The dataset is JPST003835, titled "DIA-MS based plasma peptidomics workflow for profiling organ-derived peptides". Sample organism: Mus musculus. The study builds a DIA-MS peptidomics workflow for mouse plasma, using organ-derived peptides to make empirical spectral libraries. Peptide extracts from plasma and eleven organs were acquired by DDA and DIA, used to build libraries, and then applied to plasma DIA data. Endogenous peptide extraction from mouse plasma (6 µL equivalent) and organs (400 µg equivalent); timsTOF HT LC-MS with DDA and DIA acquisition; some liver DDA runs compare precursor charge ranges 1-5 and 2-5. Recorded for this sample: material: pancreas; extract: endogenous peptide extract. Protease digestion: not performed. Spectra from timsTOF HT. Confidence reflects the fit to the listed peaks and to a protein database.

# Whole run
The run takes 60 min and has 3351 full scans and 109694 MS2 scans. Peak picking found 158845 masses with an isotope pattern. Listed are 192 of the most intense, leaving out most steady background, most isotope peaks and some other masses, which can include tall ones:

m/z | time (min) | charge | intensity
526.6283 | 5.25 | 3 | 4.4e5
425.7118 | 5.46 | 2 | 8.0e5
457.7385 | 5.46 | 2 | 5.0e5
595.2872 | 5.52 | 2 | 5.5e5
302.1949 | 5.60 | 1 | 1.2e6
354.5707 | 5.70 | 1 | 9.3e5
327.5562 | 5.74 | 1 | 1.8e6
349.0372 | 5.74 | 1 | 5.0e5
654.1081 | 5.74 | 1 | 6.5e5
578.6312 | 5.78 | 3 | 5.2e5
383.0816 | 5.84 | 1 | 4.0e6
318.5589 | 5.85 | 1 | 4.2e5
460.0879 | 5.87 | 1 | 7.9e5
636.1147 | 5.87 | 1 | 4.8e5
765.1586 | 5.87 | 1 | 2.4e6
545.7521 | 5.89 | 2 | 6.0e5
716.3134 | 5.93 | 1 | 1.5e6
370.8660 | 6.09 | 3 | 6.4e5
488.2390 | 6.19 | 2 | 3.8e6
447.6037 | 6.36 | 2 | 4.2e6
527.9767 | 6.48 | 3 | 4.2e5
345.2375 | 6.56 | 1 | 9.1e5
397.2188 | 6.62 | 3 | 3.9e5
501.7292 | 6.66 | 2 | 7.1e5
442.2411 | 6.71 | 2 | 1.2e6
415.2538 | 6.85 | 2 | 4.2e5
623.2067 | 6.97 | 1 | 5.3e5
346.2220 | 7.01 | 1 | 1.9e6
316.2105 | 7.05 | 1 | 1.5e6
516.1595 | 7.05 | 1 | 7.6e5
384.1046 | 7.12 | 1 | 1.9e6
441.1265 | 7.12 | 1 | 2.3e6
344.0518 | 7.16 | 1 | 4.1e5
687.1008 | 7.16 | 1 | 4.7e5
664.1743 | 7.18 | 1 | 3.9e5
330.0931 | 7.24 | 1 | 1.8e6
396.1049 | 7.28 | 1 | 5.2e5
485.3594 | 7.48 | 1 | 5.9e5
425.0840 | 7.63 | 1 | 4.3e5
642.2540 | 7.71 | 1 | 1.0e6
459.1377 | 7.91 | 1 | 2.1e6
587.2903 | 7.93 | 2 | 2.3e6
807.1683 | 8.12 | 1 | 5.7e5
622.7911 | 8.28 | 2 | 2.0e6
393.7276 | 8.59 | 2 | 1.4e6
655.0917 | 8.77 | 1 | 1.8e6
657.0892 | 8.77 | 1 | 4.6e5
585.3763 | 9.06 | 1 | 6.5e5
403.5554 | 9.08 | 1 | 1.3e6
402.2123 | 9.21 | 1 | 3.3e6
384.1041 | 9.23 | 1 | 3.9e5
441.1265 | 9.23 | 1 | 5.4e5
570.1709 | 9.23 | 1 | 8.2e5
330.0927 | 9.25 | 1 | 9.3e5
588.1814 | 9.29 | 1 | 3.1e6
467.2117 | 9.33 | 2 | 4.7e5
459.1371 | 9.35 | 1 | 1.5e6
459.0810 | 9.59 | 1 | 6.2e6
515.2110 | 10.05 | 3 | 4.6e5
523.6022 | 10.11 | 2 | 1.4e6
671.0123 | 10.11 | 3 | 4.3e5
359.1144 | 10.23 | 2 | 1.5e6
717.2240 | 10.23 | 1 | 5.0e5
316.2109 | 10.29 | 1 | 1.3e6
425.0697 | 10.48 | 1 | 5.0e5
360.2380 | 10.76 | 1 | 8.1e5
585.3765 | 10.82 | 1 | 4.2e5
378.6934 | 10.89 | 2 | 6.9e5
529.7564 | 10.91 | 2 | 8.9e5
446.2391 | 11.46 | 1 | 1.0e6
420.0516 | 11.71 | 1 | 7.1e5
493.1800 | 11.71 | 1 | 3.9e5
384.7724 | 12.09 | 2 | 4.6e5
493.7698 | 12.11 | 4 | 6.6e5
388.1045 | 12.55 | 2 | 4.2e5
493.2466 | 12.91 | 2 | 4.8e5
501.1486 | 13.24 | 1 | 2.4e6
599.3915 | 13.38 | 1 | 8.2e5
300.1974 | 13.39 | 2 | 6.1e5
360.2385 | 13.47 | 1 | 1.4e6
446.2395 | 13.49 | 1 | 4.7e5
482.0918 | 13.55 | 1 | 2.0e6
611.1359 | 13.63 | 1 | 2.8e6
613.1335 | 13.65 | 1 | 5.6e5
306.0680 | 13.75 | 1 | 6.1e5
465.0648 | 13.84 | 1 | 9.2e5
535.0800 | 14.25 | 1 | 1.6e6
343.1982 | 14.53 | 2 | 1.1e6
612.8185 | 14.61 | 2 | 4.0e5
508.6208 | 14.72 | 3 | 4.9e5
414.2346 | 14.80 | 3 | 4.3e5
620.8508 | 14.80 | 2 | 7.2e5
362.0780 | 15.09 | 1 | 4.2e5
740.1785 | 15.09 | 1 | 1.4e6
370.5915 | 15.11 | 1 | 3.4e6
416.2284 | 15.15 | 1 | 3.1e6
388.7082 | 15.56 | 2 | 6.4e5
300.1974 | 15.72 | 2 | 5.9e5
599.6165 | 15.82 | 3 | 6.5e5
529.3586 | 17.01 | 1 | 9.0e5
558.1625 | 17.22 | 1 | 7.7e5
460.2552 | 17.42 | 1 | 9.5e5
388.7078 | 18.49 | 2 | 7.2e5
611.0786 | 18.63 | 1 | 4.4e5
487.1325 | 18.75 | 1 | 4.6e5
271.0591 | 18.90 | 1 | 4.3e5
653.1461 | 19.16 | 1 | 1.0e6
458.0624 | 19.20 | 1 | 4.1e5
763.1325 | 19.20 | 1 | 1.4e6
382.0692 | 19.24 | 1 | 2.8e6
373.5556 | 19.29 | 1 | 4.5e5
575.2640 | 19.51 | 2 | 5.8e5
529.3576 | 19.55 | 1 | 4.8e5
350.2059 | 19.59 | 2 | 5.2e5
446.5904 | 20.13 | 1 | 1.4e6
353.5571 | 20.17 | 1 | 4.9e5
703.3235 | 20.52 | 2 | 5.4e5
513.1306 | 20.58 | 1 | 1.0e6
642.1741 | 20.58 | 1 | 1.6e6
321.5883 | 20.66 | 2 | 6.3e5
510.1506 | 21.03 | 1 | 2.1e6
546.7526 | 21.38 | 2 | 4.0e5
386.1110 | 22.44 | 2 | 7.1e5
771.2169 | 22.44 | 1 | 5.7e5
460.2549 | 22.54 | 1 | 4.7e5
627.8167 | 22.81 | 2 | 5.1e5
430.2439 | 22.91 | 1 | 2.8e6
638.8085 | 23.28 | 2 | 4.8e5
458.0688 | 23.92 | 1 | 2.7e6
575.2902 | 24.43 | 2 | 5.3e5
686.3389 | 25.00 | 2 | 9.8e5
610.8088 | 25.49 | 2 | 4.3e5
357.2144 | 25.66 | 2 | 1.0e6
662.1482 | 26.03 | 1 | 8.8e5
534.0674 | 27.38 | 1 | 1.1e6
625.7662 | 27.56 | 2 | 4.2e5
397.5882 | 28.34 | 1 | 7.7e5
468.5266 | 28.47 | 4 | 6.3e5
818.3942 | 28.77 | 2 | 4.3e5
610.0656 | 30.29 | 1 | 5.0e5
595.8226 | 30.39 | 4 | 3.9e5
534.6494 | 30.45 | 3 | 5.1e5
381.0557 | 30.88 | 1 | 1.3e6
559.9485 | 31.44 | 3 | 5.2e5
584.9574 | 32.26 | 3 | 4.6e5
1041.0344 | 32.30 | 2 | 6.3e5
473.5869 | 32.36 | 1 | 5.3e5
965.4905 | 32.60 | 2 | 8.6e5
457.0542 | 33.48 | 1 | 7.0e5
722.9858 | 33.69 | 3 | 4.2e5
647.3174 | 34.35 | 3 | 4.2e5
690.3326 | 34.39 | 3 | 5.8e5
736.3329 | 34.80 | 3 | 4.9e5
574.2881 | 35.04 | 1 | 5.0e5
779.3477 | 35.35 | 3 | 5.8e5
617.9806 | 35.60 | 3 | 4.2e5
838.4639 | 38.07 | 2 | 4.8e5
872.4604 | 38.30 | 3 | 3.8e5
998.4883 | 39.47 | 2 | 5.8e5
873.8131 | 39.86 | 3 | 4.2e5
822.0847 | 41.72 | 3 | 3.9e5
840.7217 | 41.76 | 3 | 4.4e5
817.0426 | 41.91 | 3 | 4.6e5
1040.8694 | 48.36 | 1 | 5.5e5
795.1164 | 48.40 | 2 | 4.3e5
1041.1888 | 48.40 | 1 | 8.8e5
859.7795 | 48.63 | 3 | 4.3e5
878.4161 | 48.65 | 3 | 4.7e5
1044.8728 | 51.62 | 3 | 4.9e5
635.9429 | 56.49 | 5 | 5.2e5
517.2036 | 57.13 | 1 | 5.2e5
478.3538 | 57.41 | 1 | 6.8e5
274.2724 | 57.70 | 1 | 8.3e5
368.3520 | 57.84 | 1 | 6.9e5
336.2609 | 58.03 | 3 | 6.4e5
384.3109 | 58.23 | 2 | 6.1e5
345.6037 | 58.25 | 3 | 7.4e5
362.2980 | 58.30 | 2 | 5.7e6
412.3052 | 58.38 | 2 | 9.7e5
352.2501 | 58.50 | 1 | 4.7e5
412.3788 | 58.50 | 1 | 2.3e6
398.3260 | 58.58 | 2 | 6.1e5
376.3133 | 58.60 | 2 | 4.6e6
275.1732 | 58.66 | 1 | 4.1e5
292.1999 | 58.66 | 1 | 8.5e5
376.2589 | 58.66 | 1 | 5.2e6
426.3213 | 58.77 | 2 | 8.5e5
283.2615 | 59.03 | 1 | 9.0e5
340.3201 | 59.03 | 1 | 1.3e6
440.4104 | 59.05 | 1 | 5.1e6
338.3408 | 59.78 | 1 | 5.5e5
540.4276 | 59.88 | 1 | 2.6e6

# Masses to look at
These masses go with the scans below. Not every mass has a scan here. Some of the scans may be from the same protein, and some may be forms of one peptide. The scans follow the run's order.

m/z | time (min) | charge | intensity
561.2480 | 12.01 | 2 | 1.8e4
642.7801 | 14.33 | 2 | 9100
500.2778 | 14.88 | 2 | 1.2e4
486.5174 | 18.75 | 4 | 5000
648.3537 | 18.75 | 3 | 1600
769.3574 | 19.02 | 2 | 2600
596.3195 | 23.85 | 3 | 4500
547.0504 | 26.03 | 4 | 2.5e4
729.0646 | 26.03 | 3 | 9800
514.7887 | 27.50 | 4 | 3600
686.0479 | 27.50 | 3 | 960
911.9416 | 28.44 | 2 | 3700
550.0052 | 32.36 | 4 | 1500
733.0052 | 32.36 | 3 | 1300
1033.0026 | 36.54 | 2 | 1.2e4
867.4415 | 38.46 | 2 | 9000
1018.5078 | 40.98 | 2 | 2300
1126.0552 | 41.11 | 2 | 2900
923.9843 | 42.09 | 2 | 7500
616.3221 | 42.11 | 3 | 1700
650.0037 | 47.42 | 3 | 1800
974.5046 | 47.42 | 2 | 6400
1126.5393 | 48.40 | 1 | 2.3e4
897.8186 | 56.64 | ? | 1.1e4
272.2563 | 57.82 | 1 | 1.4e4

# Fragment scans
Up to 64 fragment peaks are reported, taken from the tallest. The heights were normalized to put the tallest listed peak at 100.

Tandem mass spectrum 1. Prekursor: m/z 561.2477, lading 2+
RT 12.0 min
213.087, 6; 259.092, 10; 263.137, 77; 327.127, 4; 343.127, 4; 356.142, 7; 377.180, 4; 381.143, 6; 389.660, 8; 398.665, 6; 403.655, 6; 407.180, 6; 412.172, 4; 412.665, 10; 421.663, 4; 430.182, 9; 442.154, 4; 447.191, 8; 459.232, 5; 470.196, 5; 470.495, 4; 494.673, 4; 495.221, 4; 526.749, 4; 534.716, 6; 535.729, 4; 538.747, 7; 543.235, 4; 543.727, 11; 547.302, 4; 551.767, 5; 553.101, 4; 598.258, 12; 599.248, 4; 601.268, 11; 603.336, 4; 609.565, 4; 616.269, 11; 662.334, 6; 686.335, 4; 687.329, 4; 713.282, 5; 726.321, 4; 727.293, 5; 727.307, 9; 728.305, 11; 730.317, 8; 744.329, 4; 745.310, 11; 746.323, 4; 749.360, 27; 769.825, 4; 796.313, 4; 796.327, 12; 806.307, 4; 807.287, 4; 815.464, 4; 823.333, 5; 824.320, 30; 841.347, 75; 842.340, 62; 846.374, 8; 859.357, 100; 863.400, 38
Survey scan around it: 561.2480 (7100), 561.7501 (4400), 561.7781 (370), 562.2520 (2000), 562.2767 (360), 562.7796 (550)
Explained peaks: 263.137 -> y2 +PF, 377.180 -> y3 +N, 662.334 -> y5 +RE, 749.360 -> y6 +S, 863.400 -> y7 +N, 259.092 -> b2 +EE, 616.269 -> b5 +NSR, 745.310 -> b6 +E, 859.357 -> b7 +N, 430.182 -> b7(2+), 846.374 -> y7-NH3, 442.154 -> b4-H2O, 598.258 -> b5-H2O, 599.248 -> b5-NH3, 727.307 -> b6-H2O, 841.347 -> b7-H2O, 842.340 -> b7-NH3, 421.663 -> b7-NH3(2+), 470.196 -> b8-NH3(2+)
What it could be:
* EENSRENPF	99%
Protein: Secretogranin-2 (Scg2, Q03517)

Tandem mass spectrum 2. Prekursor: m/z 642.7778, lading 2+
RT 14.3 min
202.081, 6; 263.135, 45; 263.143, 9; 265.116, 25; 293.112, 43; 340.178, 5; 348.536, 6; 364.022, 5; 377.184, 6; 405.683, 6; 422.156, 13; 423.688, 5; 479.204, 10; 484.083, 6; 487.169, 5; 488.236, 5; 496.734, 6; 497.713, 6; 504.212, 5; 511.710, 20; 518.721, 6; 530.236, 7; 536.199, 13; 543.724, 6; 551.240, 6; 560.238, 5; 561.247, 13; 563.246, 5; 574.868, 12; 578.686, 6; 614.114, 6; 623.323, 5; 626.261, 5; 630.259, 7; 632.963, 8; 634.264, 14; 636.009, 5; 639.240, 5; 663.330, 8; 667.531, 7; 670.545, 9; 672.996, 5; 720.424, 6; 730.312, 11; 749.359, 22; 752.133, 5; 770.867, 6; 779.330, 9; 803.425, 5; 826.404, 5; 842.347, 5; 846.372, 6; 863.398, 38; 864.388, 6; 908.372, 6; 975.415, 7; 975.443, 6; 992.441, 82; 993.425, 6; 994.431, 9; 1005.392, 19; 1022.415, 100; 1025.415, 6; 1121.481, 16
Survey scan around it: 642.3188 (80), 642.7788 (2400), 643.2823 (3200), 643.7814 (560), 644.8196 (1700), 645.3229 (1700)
Compared with scan 1, this peptide measures about 163.06 Da heavier. Shared peaks include that scan's y2, y3, y6 and y7. Moved by the same mass, divided by the ion's charge: scan 1's b2 to 422.156 (b3 here), b5 to 779.330 (b6 here), b6 to 908.372 (b7 here), b7 to 1022.415 (b8 here), b7(2+) to 511.710 (b8(2+) here).
Explained peaks: 263.135 -> y2 +PF, 377.184 -> y3 +N, 749.359 -> y6 +SRE, 863.398 -> y7 +N, 992.441 -> y8 +E, 1121.481 -> y9 +E, 561.247 -> y9(2+), 293.112 -> b2 +YE, 422.156 -> b3 +E, 536.199 -> b4 +N, 779.330 -> b6 +SR, 908.372 -> b7 +E, 1022.415 -> b8 +N, 511.710 -> b8(2+), 560.238 -> b9(2+) +P, 846.372 -> y7-NH3, 423.688 -> y7-NH3(2+), 975.415 -> y8-NH3, 1005.392 -> b8-NH3, 551.240 -> b9-H2O(2+), 265.116 -> a2, 634.264 -> precursor-NH3(2+), 202.081 -> int(NS)
What it could be:
* YEENSRENPF	99%
Protein: Secretogranin-2 (Scg2, Q03517)

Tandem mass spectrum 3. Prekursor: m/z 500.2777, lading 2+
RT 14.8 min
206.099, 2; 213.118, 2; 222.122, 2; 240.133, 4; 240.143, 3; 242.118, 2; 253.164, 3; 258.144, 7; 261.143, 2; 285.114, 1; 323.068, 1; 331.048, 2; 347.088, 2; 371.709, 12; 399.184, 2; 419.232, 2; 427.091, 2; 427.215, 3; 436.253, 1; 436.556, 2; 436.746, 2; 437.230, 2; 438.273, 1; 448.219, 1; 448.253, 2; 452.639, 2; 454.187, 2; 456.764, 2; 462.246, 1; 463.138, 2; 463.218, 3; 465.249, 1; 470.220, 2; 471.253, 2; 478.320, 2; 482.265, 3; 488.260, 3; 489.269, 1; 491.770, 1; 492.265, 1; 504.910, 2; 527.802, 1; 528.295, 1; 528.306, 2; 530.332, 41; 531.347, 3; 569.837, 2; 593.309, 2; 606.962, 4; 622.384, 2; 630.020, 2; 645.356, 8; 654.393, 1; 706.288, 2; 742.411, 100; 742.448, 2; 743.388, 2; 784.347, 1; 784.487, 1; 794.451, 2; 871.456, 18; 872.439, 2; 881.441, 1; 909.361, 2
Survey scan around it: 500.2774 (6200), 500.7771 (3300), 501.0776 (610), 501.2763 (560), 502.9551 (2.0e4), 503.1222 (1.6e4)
Explained peaks: 261.143 -> y2 +LE, 530.332 -> y4 +LR, 645.356 -> y5 +D, 742.411 -> y6 +P, 371.709 -> y6(2+), 871.456 -> y7 +E, 258.144 -> b2 +KE, 470.220 -> b4 +PD, 240.133 -> b2-H2O, 491.770 -> precursor-NH3(2+)
What it could be:
* KEPDLRLE	99%
Protein: Secretogranin-2 (Scg2, Q03517)

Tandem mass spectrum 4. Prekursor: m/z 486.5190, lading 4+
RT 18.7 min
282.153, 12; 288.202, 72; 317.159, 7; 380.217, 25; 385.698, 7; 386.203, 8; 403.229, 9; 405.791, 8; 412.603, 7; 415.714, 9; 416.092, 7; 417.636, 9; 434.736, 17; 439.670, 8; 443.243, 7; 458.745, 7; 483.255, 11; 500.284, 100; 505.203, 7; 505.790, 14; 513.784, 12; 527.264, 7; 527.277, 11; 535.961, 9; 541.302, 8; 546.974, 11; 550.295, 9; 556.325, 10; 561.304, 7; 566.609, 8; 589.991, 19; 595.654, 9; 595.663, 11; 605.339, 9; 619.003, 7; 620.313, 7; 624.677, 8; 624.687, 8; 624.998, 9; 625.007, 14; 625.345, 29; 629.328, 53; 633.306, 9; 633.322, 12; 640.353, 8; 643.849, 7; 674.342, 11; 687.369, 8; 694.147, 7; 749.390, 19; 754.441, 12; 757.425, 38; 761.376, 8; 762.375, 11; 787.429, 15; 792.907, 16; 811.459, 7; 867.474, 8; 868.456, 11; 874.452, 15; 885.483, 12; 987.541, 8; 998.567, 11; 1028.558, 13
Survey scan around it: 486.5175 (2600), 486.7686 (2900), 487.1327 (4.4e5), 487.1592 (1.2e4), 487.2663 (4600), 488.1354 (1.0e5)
Explained peaks: 288.202 -> y2 +LR, 403.229 -> y3 +D, 500.284 -> y4 +P, 629.328 -> y5 +E, 757.425 -> y6 +K, 885.483 -> y7 +Q, 443.243 -> y7(2+), 998.567 -> y8 +L, 556.325 -> y9(2+) +L, 595.663 -> y14(3+), 624.677 -> y15(3+) +S, 386.203 -> y3-NH3, 483.255 -> y4-NH3, 867.474 -> y7-H2O, 868.456 -> y7-NH3, 434.736 -> y7-NH3(2+), 625.007 -> y15(3+) M+1, 625.345 -> y15(3+) M+2
What it could be:
* ASFQRNQLLQKEPDLR	99%
Protein: Secretogranin-2 (Scg2, Q03517)

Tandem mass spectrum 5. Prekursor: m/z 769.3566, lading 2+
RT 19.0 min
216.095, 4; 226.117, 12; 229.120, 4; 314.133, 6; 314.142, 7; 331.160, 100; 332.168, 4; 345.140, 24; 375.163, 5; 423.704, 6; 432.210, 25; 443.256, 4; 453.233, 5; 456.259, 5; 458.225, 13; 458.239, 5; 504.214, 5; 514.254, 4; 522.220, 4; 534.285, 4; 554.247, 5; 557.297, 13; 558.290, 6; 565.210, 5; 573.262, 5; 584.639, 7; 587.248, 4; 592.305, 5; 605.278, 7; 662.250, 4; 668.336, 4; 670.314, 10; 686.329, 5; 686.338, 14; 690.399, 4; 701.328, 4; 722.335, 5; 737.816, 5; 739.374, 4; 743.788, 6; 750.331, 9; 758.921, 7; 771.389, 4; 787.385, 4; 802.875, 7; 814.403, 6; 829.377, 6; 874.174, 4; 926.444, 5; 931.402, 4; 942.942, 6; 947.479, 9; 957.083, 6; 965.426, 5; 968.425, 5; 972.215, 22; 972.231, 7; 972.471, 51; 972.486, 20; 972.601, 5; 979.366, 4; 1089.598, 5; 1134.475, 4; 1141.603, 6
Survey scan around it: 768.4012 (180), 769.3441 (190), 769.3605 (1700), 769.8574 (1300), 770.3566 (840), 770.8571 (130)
Explained peaks: 331.160 -> y3 +PQS, 432.210 -> y4 +T, 216.095 -> b2 +TN, 345.140 -> b3 +E, 458.225 -> b4 +I, 557.297 -> b5 +V, 686.338 -> b6 +E, 314.133 -> y3-NH3, 668.336 -> b6-H2O, 522.220 -> int(EQYT)
What it could be:
* TNEIVEEQYTPQS	99%
Protein: Secretogranin-2 (Scg2, Q03517)

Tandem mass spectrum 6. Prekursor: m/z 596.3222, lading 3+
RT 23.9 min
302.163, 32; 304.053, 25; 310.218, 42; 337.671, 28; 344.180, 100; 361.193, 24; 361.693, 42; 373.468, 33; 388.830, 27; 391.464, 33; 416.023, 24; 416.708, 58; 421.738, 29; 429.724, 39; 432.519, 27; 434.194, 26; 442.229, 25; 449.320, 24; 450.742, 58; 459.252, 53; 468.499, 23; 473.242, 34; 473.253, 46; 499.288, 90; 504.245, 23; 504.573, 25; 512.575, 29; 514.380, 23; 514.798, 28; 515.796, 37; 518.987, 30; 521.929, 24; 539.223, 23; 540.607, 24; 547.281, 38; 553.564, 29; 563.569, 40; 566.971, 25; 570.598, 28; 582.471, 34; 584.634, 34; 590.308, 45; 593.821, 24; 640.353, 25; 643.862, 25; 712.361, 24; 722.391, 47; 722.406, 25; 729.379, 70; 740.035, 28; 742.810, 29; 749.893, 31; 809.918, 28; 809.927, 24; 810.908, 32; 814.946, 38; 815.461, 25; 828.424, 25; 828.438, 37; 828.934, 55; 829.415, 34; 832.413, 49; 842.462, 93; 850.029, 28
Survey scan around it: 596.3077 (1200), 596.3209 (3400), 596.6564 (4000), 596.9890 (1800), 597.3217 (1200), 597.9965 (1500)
Relative to scan 4, the neutral mass is about 156.10 Da lighter. Moved by the same mass: that scan's y4 to 344.180 (y3 here), y7 to 729.379 (y6 here), y8 to 842.462 (y7 here).
Explained peaks: 344.180 -> y3 +PDL, 729.379 -> y6 +QKE, 842.462 -> y7 +L, 421.738 -> y7(2+), 814.946 -> y13(2+), 590.308 -> b5, 832.413 -> b7 +NQ, 416.708 -> b7(2+), 473.253 -> b8(2+) +L, 593.821 -> b10(2+) +LQ, 722.391 -> b12(2+) +KE, 828.424 -> b14(2+) +PD, 712.361 -> y6-NH3, 499.288 -> int(LQKE)
What it could be:
* ASFQRNQLLQKEPDL	99%
Protein: Secretogranin-2 (Scg2, Q03517)

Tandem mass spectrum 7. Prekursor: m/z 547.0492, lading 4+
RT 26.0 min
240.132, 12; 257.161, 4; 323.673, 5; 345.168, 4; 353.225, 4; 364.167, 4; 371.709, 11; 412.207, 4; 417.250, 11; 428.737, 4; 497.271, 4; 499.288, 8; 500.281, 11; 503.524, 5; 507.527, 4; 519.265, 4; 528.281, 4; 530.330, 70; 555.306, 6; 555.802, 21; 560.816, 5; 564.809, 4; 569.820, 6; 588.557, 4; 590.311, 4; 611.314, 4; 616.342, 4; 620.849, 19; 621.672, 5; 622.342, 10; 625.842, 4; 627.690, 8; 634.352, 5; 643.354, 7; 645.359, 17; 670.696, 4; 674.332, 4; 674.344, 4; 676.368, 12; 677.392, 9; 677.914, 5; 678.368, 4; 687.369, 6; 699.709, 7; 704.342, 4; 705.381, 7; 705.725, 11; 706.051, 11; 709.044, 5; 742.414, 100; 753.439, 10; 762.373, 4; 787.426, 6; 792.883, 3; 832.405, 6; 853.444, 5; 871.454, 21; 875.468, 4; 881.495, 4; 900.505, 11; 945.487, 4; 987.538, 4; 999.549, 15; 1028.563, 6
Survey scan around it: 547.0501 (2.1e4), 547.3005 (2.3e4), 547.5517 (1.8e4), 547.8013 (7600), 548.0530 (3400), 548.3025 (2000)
Against scan 4, this peptide measures about 242.12 Da heavier. Shifted by that mass: scan 4's y2 to 530.330 (y4 here), y3 to 645.359 (y5 here), y4 to 742.414 (y6 here), y5 to 871.454 (y7 here), y6 to 999.549 (y8 here).
Explained peaks: 417.250 -> y3 +RLE, 530.330 -> y4 +L, 645.359 -> y5 +D, 742.414 -> y6 +P, 371.709 -> y6(2+), 871.454 -> y7 +E, 999.549 -> y8 +K, 500.281 -> y8(2+), 620.849 -> y10(2+) +LQ, 677.392 -> y11(2+) +L, 676.368 -> y16(3+), 705.381 -> y17(3+) +S, 590.311 -> b5, 704.342 -> b6 +N, 832.405 -> b7 +Q, 945.487 -> b8 +L, 853.444 -> y7-H2O, 555.306 -> y9-H2O(2+), 555.802 -> y9-NH3(2+), 257.161 -> int(QK), 499.288 -> int(LQKE), 519.265 -> int(SFQR)
What it could be:
* ASFQRNQLLQKEPDLRLE	99%
Protein: Secretogranin-2 (Scg2, Q03517)

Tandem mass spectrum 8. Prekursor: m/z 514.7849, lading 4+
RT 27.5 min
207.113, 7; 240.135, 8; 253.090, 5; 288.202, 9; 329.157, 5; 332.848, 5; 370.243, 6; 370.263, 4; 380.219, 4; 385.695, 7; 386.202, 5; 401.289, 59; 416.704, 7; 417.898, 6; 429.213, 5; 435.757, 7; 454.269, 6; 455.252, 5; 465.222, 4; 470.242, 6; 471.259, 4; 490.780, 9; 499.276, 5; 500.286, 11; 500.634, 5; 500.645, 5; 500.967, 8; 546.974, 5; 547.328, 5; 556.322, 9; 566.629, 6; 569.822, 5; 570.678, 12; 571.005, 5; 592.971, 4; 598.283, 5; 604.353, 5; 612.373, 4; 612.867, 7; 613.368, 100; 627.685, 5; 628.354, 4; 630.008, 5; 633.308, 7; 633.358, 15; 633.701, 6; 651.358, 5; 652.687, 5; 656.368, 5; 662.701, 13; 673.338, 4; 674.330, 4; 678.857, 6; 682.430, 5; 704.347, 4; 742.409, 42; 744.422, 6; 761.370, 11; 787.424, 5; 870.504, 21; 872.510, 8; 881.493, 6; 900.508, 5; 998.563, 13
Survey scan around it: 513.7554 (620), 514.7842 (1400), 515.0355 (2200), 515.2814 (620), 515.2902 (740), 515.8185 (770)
Against scan 4, the neutral mass is about 113.06 Da heavier. Shifted by that mass, divided by the ion's charge: scan 4's y5 to 742.409 (y6 here), y6 to 870.504 (y7 here), y7 to 998.563 (y8 here), y9(2+) to 612.867 (y10(2+) here), y14(3+) to 633.358 (y15(3+) here).
Explained peaks: 288.202 -> y2 +RL, 401.289 -> y3 +L, 613.368 -> y5 +PD, 742.409 -> y6 +E, 870.504 -> y7 +K, 435.757 -> y7(2+), 998.563 -> y8 +Q, 556.322 -> y9(2+) +L, 612.867 -> y10(2+) +L, 633.358 -> y15(3+), 704.347 -> b6, 416.704 -> b7(2+) +Q, 490.780 -> y8-H2O(2+), 547.328 -> y9-H2O(2+), 604.353 -> y10-NH3(2+), 370.243 -> int(LQK), 386.202 -> int(QKE)
What it could be:
* ASFQRNQLLQKEPDLRL	90%
Protein: Secretogranin-2 (Scg2, Q03517)

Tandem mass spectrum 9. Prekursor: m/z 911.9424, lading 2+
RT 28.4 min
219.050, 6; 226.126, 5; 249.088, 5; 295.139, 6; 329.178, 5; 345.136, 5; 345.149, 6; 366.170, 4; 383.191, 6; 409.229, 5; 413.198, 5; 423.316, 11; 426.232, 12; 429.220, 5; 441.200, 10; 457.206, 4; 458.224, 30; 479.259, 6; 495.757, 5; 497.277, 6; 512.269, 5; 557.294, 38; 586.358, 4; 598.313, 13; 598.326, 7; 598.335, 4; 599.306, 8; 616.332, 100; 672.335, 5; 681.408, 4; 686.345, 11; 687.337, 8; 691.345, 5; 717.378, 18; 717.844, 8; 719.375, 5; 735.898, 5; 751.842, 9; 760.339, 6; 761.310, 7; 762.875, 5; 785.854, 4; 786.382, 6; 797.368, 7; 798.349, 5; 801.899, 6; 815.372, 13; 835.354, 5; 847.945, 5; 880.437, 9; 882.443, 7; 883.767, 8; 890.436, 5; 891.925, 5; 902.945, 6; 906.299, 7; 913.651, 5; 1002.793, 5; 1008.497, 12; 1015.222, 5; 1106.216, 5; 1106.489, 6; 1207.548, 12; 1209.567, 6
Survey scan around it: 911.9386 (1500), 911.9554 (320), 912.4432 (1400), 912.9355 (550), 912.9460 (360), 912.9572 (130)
Against scan 5, this peptide measures about 285.17 Da heavier. Recurring here: that scan's b3, b4, b5 and b6. Moved by the same mass: scan 5's y3 to 616.332 (y6 here), y4 to 717.378 (y7 here).
Explained peaks: 616.332 -> y6, 717.378 -> y7 +T, 880.437 -> y8 +Y, 1008.497 -> y9 +Q, 345.136 -> b3 +TNE, 458.224 -> b4 +I, 557.294 -> b5 +V, 686.345 -> b6 +E, 815.372 -> b7 +E, 1106.489 -> b9 +QY, 1207.548 -> b10 +T, 598.326 -> y6-H2O, 599.306 -> y6-NH3, 441.200 -> b4-NH3, 797.368 -> b7-H2O, 798.349 -> b7-NH3, 902.945 -> precursor-H2O(2+), 329.178 -> int(QSL), 426.232 -> int(PQSL)
What it could be:
* TNEIVEEQYTPQSLAT	99%
Protein: Secretogranin-2 (Scg2, Q03517)

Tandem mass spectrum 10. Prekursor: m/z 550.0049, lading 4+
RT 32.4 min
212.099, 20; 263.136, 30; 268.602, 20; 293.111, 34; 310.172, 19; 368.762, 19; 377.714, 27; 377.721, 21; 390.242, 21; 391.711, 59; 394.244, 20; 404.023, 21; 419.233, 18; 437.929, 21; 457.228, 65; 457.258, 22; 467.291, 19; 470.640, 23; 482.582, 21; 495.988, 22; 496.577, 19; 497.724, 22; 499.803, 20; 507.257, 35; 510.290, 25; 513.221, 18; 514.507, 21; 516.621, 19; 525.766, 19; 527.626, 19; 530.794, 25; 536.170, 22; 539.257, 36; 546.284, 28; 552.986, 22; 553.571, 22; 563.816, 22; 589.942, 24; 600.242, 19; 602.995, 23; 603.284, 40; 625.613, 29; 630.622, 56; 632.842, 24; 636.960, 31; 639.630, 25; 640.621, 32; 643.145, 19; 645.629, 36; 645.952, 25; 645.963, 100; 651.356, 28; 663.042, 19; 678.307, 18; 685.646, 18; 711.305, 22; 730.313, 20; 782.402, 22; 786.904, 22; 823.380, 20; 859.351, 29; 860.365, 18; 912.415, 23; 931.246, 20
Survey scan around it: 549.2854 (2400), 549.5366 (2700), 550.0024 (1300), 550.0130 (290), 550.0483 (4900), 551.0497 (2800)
Explained peaks: 263.136 -> y2 +PF, 782.402 -> b6, 391.711 -> b6(2+), 457.228 -> b7(2+) +M, 603.284 -> b9(2+) +YE, 645.629 -> b15(3+)
What it could be:
* HMRFPLMYEENSRENPF	90%
Protein: Secretogranin-2 (Scg2, Q03517)

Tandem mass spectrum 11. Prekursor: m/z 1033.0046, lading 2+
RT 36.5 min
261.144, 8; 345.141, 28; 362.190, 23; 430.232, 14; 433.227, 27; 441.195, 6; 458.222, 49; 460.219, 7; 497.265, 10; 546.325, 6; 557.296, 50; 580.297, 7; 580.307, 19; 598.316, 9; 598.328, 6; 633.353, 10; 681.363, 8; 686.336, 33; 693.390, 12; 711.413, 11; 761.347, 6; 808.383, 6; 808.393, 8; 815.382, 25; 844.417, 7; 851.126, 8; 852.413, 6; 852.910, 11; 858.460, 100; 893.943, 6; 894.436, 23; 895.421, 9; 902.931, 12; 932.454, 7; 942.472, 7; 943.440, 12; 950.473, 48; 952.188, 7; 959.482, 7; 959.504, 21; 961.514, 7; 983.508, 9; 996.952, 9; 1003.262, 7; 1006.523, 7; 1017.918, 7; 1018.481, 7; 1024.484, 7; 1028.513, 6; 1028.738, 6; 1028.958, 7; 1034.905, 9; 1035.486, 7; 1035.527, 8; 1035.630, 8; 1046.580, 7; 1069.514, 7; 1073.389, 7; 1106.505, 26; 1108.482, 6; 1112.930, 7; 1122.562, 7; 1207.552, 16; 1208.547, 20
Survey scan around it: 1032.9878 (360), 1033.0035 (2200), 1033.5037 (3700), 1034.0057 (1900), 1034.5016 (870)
Against scan 9, the neutral mass is about 242.12 Da heavier. Shared peaks include that scan's b3, b4, b5, b6, b7, b9 and b10. Moved by the same mass: scan 9's y6 to 858.460 (y8 here), y7 to 959.504 (y9 here), y8 to 1122.562 (y10 here).
Explained peaks: 261.144 -> y2 +LE, 362.190 -> y3 +T, 433.227 -> y4 +A, 633.353 -> y6 +SL, 858.460 -> y8 +PQ, 959.504 -> y9 +T, 1122.562 -> y10 +Y, 345.141 -> b3 +TNE, 458.222 -> b4 +I, 557.296 -> b5 +V, 686.336 -> b6 +E, 815.382 -> b7 +E, 943.440 -> b8 +Q, 1106.505 -> b9 +Y, 1207.552 -> b10 +T, 942.472 -> y9-NH3, 441.195 -> b4-NH3, 430.232 -> a4, 1024.484 -> precursor-NH3(2+), 598.316 -> int(PQSLAT), 1208.547 -> b10 M+1
What it could be:
* TNEIVEEQYTPQSLATLE	99%
Protein: Secretogranin-2 (Scg2, Q03517)

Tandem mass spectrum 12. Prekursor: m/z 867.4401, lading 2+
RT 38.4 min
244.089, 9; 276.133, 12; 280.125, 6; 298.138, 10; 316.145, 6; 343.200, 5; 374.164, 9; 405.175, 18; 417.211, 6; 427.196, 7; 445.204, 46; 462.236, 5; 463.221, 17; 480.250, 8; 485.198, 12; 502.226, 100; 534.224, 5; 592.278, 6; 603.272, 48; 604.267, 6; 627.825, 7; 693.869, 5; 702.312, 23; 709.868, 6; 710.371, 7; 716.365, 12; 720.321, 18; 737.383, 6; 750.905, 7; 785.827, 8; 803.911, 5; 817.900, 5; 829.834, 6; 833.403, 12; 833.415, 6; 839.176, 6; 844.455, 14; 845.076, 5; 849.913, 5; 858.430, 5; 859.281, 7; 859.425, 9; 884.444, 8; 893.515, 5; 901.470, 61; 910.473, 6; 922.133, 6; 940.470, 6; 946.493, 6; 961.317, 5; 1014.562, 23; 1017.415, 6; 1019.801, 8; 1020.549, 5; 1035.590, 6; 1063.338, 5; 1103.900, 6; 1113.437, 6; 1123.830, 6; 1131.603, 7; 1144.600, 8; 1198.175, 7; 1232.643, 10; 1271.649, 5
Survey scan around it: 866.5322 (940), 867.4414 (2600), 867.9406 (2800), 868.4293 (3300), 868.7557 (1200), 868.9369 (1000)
Explained peaks: 445.204 -> y4, 502.226 -> y5 +G, 603.272 -> y6 +T, 716.365 -> y7 +L, 844.455 -> y8 +K, 901.470 -> y9 +G, 1014.562 -> y10 +L, 1271.649 -> y12 +QE, 709.868 -> y13(2+) +F, 316.145 -> b3 +ESV, 463.221 -> b4 +F, 720.321 -> b6 +QE, 833.403 -> b7 +L, 1131.603 -> b10 +GKL, 1232.643 -> b11 +T, 693.869 -> b13(2+) +GP, 737.383 -> b14(2+) +S, 244.089 -> y2-NH3, 427.196 -> y4-H2O, 485.198 -> y5-NH3, 884.444 -> y9-NH3, 627.825 -> y12-NH3(2+), 298.138 -> b3-H2O, 702.312 -> b6-H2O, 858.430 -> precursor-H2O(2+), 276.133 -> int(FQ), 405.175 -> int(FQE), 462.236 -> int(SVFQ), 710.371 -> y13(2+) M+1
What it could be:
* ESVFQELGKLTGPSNQ	99%
Protein: Secretogranin-2 (Scg2, Q03517)

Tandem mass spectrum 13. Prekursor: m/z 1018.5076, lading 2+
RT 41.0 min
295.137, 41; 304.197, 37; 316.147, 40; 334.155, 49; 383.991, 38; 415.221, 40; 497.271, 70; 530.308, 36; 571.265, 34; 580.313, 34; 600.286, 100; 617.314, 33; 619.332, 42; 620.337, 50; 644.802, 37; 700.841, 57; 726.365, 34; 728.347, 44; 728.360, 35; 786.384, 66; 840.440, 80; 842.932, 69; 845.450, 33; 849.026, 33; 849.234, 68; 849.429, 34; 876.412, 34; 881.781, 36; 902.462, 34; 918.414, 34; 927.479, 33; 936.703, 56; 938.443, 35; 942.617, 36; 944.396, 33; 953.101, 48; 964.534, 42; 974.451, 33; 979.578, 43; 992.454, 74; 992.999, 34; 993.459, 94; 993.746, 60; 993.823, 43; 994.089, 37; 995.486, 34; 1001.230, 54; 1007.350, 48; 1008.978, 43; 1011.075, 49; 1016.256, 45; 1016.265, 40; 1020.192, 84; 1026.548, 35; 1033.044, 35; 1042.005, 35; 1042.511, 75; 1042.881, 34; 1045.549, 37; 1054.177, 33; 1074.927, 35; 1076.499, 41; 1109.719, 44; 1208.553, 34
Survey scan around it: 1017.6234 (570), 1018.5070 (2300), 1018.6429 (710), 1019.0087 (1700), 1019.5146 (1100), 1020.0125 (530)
Explained peaks: 334.155 -> y3 +ESV, 619.332 -> y6 +ATL, 600.286 -> b5, 728.347 -> b6 +Q, 992.454 -> b8 +YT, 316.147 -> y3-H2O, 1026.548 -> y10-H2O, 974.451 -> b8-H2O
What it could be:
* EIVEEQYTPQSLATLESV	90%
Protein: Secretogranin-2 (Scg2, Q03517)

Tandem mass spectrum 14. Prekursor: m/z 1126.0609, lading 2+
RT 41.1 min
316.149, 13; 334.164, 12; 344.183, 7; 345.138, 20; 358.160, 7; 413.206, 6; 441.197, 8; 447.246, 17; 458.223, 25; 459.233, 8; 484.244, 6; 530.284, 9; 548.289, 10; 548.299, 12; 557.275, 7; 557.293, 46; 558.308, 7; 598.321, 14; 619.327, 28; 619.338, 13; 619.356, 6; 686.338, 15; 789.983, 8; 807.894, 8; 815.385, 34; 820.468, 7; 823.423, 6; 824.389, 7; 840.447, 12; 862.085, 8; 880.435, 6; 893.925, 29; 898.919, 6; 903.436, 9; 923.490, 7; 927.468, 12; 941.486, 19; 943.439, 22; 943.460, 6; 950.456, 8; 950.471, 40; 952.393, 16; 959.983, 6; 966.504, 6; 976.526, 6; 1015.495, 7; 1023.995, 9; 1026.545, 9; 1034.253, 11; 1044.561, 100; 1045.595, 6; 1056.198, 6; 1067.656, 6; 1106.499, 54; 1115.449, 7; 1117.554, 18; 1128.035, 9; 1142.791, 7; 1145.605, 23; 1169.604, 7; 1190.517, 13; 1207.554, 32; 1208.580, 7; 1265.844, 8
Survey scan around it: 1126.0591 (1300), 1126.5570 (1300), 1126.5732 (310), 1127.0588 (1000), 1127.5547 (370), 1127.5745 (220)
Compared with scan 11, the neutral mass is about 186.11 Da heavier. Shared peaks include scan 11's b3, b4, b5, b6, b7, b8, b9 and b10. Moved by the same mass: scan 11's y2 to 447.246 (y4 here), y3 to 548.289 (y5 here), y4 to 619.327 (y6 here), y8 to 1044.561 (y10 here), y9 to 1145.605 (y11 here).
Explained peaks: 334.164 -> y3 +ESV, 447.246 -> y4 +L, 548.289 -> y5 +T, 619.327 -> y6 +A, 1044.561 -> y10, 1145.605 -> y11 +T, 345.138 -> b3 +TNE, 458.223 -> b4 +I, 557.293 -> b5 +V, 686.338 -> b6 +E, 815.385 -> b7 +E, 943.439 -> b8 +Q, 1106.499 -> b9 +Y, 1207.554 -> b10 +T, 316.149 -> y3-H2O, 530.284 -> y5-H2O, 1026.545 -> y10-H2O, 441.197 -> b4-NH3, 1190.517 -> b10-NH3, 1117.554 -> precursor-NH3(2+), 344.183 -> int(TLE), 358.160 -> int(VEE), 598.321 -> int(PQSLAT)
What it could be:
* TNEIVEEQYTPQSLATLESV	99%
Protein: Secretogranin-2 (Scg2, Q03517)

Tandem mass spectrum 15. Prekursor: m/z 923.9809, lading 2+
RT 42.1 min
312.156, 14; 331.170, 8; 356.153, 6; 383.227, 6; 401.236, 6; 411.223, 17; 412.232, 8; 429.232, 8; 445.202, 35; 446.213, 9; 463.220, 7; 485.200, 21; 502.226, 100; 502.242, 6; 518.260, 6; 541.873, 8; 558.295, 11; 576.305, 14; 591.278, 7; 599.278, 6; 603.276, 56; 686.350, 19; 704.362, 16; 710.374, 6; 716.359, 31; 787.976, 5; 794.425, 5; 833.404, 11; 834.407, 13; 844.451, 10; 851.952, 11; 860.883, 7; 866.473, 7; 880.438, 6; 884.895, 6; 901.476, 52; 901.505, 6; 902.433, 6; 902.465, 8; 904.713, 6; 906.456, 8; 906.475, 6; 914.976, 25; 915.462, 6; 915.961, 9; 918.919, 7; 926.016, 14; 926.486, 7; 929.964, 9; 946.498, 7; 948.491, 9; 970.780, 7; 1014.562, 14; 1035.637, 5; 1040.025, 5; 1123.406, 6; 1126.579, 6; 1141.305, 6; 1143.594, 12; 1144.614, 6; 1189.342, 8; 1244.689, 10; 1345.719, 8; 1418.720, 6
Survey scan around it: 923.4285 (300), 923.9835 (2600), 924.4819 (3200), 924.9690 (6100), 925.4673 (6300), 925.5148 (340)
Relative to scan 12, this peptide measures about 113.08 Da heavier. The peaks in common include that scan's y4, y5, y6, y7, y8, y9 and y10. Shifted by that mass: that scan's b3 to 429.232 (b4 here), b4 to 576.305 (b5 here), b6 to 833.404 (b7 here), b7 to 946.498 (b8 here), b10 to 1244.689 (b11 here).
Explained peaks: 445.202 -> y4, 502.226 -> y5 +G, 603.276 -> y6 +T, 716.359 -> y7 +L, 844.451 -> y8 +K, 901.476 -> y9 +G, 1014.562 -> y10 +L, 1143.594 -> y11 +E, 1418.720 -> y13 +FQ, 429.232 -> b4, 576.305 -> b5 +F, 704.362 -> b6 +Q, 833.404 -> b7 +E, 946.498 -> b8 +L, 1244.689 -> b11 +GKL, 1345.719 -> b12 +T, 485.200 -> y5-NH3, 1126.579 -> y11-NH3, 312.156 -> b3-H2O, 411.223 -> b4-H2O, 558.295 -> b5-H2O, 686.350 -> b6-H2O, 401.236 -> a4, 914.976 -> precursor-H2O(2+), 915.462 -> precursor-NH3(2+), 463.220 -> int(ESVF), 518.260 -> int(FQEL), 915.961 -> precursor-NH3(2+) M+1
What it could be:
* LESVFQELGKLTGPSNQ	99%
Protein: Secretogranin-2 (Scg2, Q03517)

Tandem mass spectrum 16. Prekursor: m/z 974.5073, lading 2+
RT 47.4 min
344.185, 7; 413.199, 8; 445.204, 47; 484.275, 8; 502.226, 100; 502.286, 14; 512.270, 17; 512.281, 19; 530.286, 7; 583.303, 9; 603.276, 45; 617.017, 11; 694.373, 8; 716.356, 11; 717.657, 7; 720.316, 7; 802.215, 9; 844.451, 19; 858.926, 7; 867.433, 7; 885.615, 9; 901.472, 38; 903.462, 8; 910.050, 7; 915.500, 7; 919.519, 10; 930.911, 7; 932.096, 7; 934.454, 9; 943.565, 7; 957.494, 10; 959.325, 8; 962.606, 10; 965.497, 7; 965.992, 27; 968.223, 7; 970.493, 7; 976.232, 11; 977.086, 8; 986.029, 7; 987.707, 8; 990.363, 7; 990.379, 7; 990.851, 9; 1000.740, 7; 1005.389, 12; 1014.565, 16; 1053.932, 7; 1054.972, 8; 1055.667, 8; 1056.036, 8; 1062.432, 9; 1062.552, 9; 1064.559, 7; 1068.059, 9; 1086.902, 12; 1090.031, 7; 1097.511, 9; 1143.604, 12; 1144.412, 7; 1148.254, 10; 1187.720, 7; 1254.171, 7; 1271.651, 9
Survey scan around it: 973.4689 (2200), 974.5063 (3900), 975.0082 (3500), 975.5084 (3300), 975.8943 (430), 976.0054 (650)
Against scan 15, the neutral mass is about 101.05 Da heavier. The peaks in common include scan 15's y4, y5, y6, y7, y8, y9, y10 and y11. Shifted by that mass: that scan's b4 to 530.286 (b5 here), b7 to 934.454 (b8 here).
Explained peaks: 445.204 -> y4, 502.226 -> y5 +G, 603.276 -> y6 +T, 716.356 -> y7 +L, 844.451 -> y8 +K, 901.472 -> y9 +G, 1014.565 -> y10 +L, 1143.604 -> y11 +E, 1271.651 -> y12 +Q, 867.433 -> y16(2+), 344.185 -> b3 +TLE, 530.286 -> b5 +SV, 934.454 -> b8 +FQE, 858.926 -> y16-NH3(2+), 413.199 -> b4-H2O, 512.270 -> b5-H2O, 502.286 -> a5, 965.497 -> precursor-H2O(2+), 965.992 -> precursor-NH3(2+)
What it could be:
* TLESVFQELGKLTGPSNQ	99%
Protein: Secretogranin-2 (Scg2, Q03517)

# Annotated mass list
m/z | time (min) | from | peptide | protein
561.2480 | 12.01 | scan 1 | EENSRENPF | Scg2
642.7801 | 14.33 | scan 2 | YEENSRENPF | Scg2
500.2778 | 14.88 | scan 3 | KEPDLRLE | Scg2
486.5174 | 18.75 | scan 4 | ASFQRNQLLQKEPDLR | Scg2
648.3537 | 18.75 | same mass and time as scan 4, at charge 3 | ASFQRNQLLQKEPDLR | Scg2
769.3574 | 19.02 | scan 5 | TNEIVEEQYTPQS | Scg2
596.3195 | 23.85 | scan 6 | ASFQRNQLLQKEPDL | Scg2
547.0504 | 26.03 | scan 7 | ASFQRNQLLQKEPDLRLE | Scg2
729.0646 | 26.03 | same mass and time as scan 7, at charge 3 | ASFQRNQLLQKEPDLRLE | Scg2
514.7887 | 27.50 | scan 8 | ASFQRNQLLQKEPDLRL | Scg2
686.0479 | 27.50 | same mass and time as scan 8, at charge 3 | ASFQRNQLLQKEPDLRL | Scg2
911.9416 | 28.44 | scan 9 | TNEIVEEQYTPQSLAT | Scg2
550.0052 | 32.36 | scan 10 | HMRFPLMYEENSRENPF | Scg2
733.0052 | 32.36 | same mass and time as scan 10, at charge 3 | HMRFPLMYEENSRENPF | Scg2
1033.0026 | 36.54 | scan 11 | TNEIVEEQYTPQSLATLE | Scg2
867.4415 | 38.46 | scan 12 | ESVFQELGKLTGPSNQ | Scg2
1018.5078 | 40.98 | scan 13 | EIVEEQYTPQSLATLESV | Scg2
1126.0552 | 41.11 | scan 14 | TNEIVEEQYTPQSLATLESV | Scg2
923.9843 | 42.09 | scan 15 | LESVFQELGKLTGPSNQ | Scg2
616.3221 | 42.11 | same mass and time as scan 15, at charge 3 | LESVFQELGKLTGPSNQ | Scg2
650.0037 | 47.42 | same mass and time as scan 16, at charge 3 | TLESVFQELGKLTGPSNQ | Scg2
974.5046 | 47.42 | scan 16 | TLESVFQELGKLTGPSNQ | Scg2
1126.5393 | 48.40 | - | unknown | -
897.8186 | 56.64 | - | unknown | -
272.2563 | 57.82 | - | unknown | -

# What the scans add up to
- Scans 1, 2, 3, 4, 5, 6, 7, 8, 9, 10, 11, 12, 13, 14, 15 and 16: 16 peptides of Secretogranin-2 (Scg2, Q03517). These scans cover residues 28-45, 165-181 and 184-216 of its 617 residues.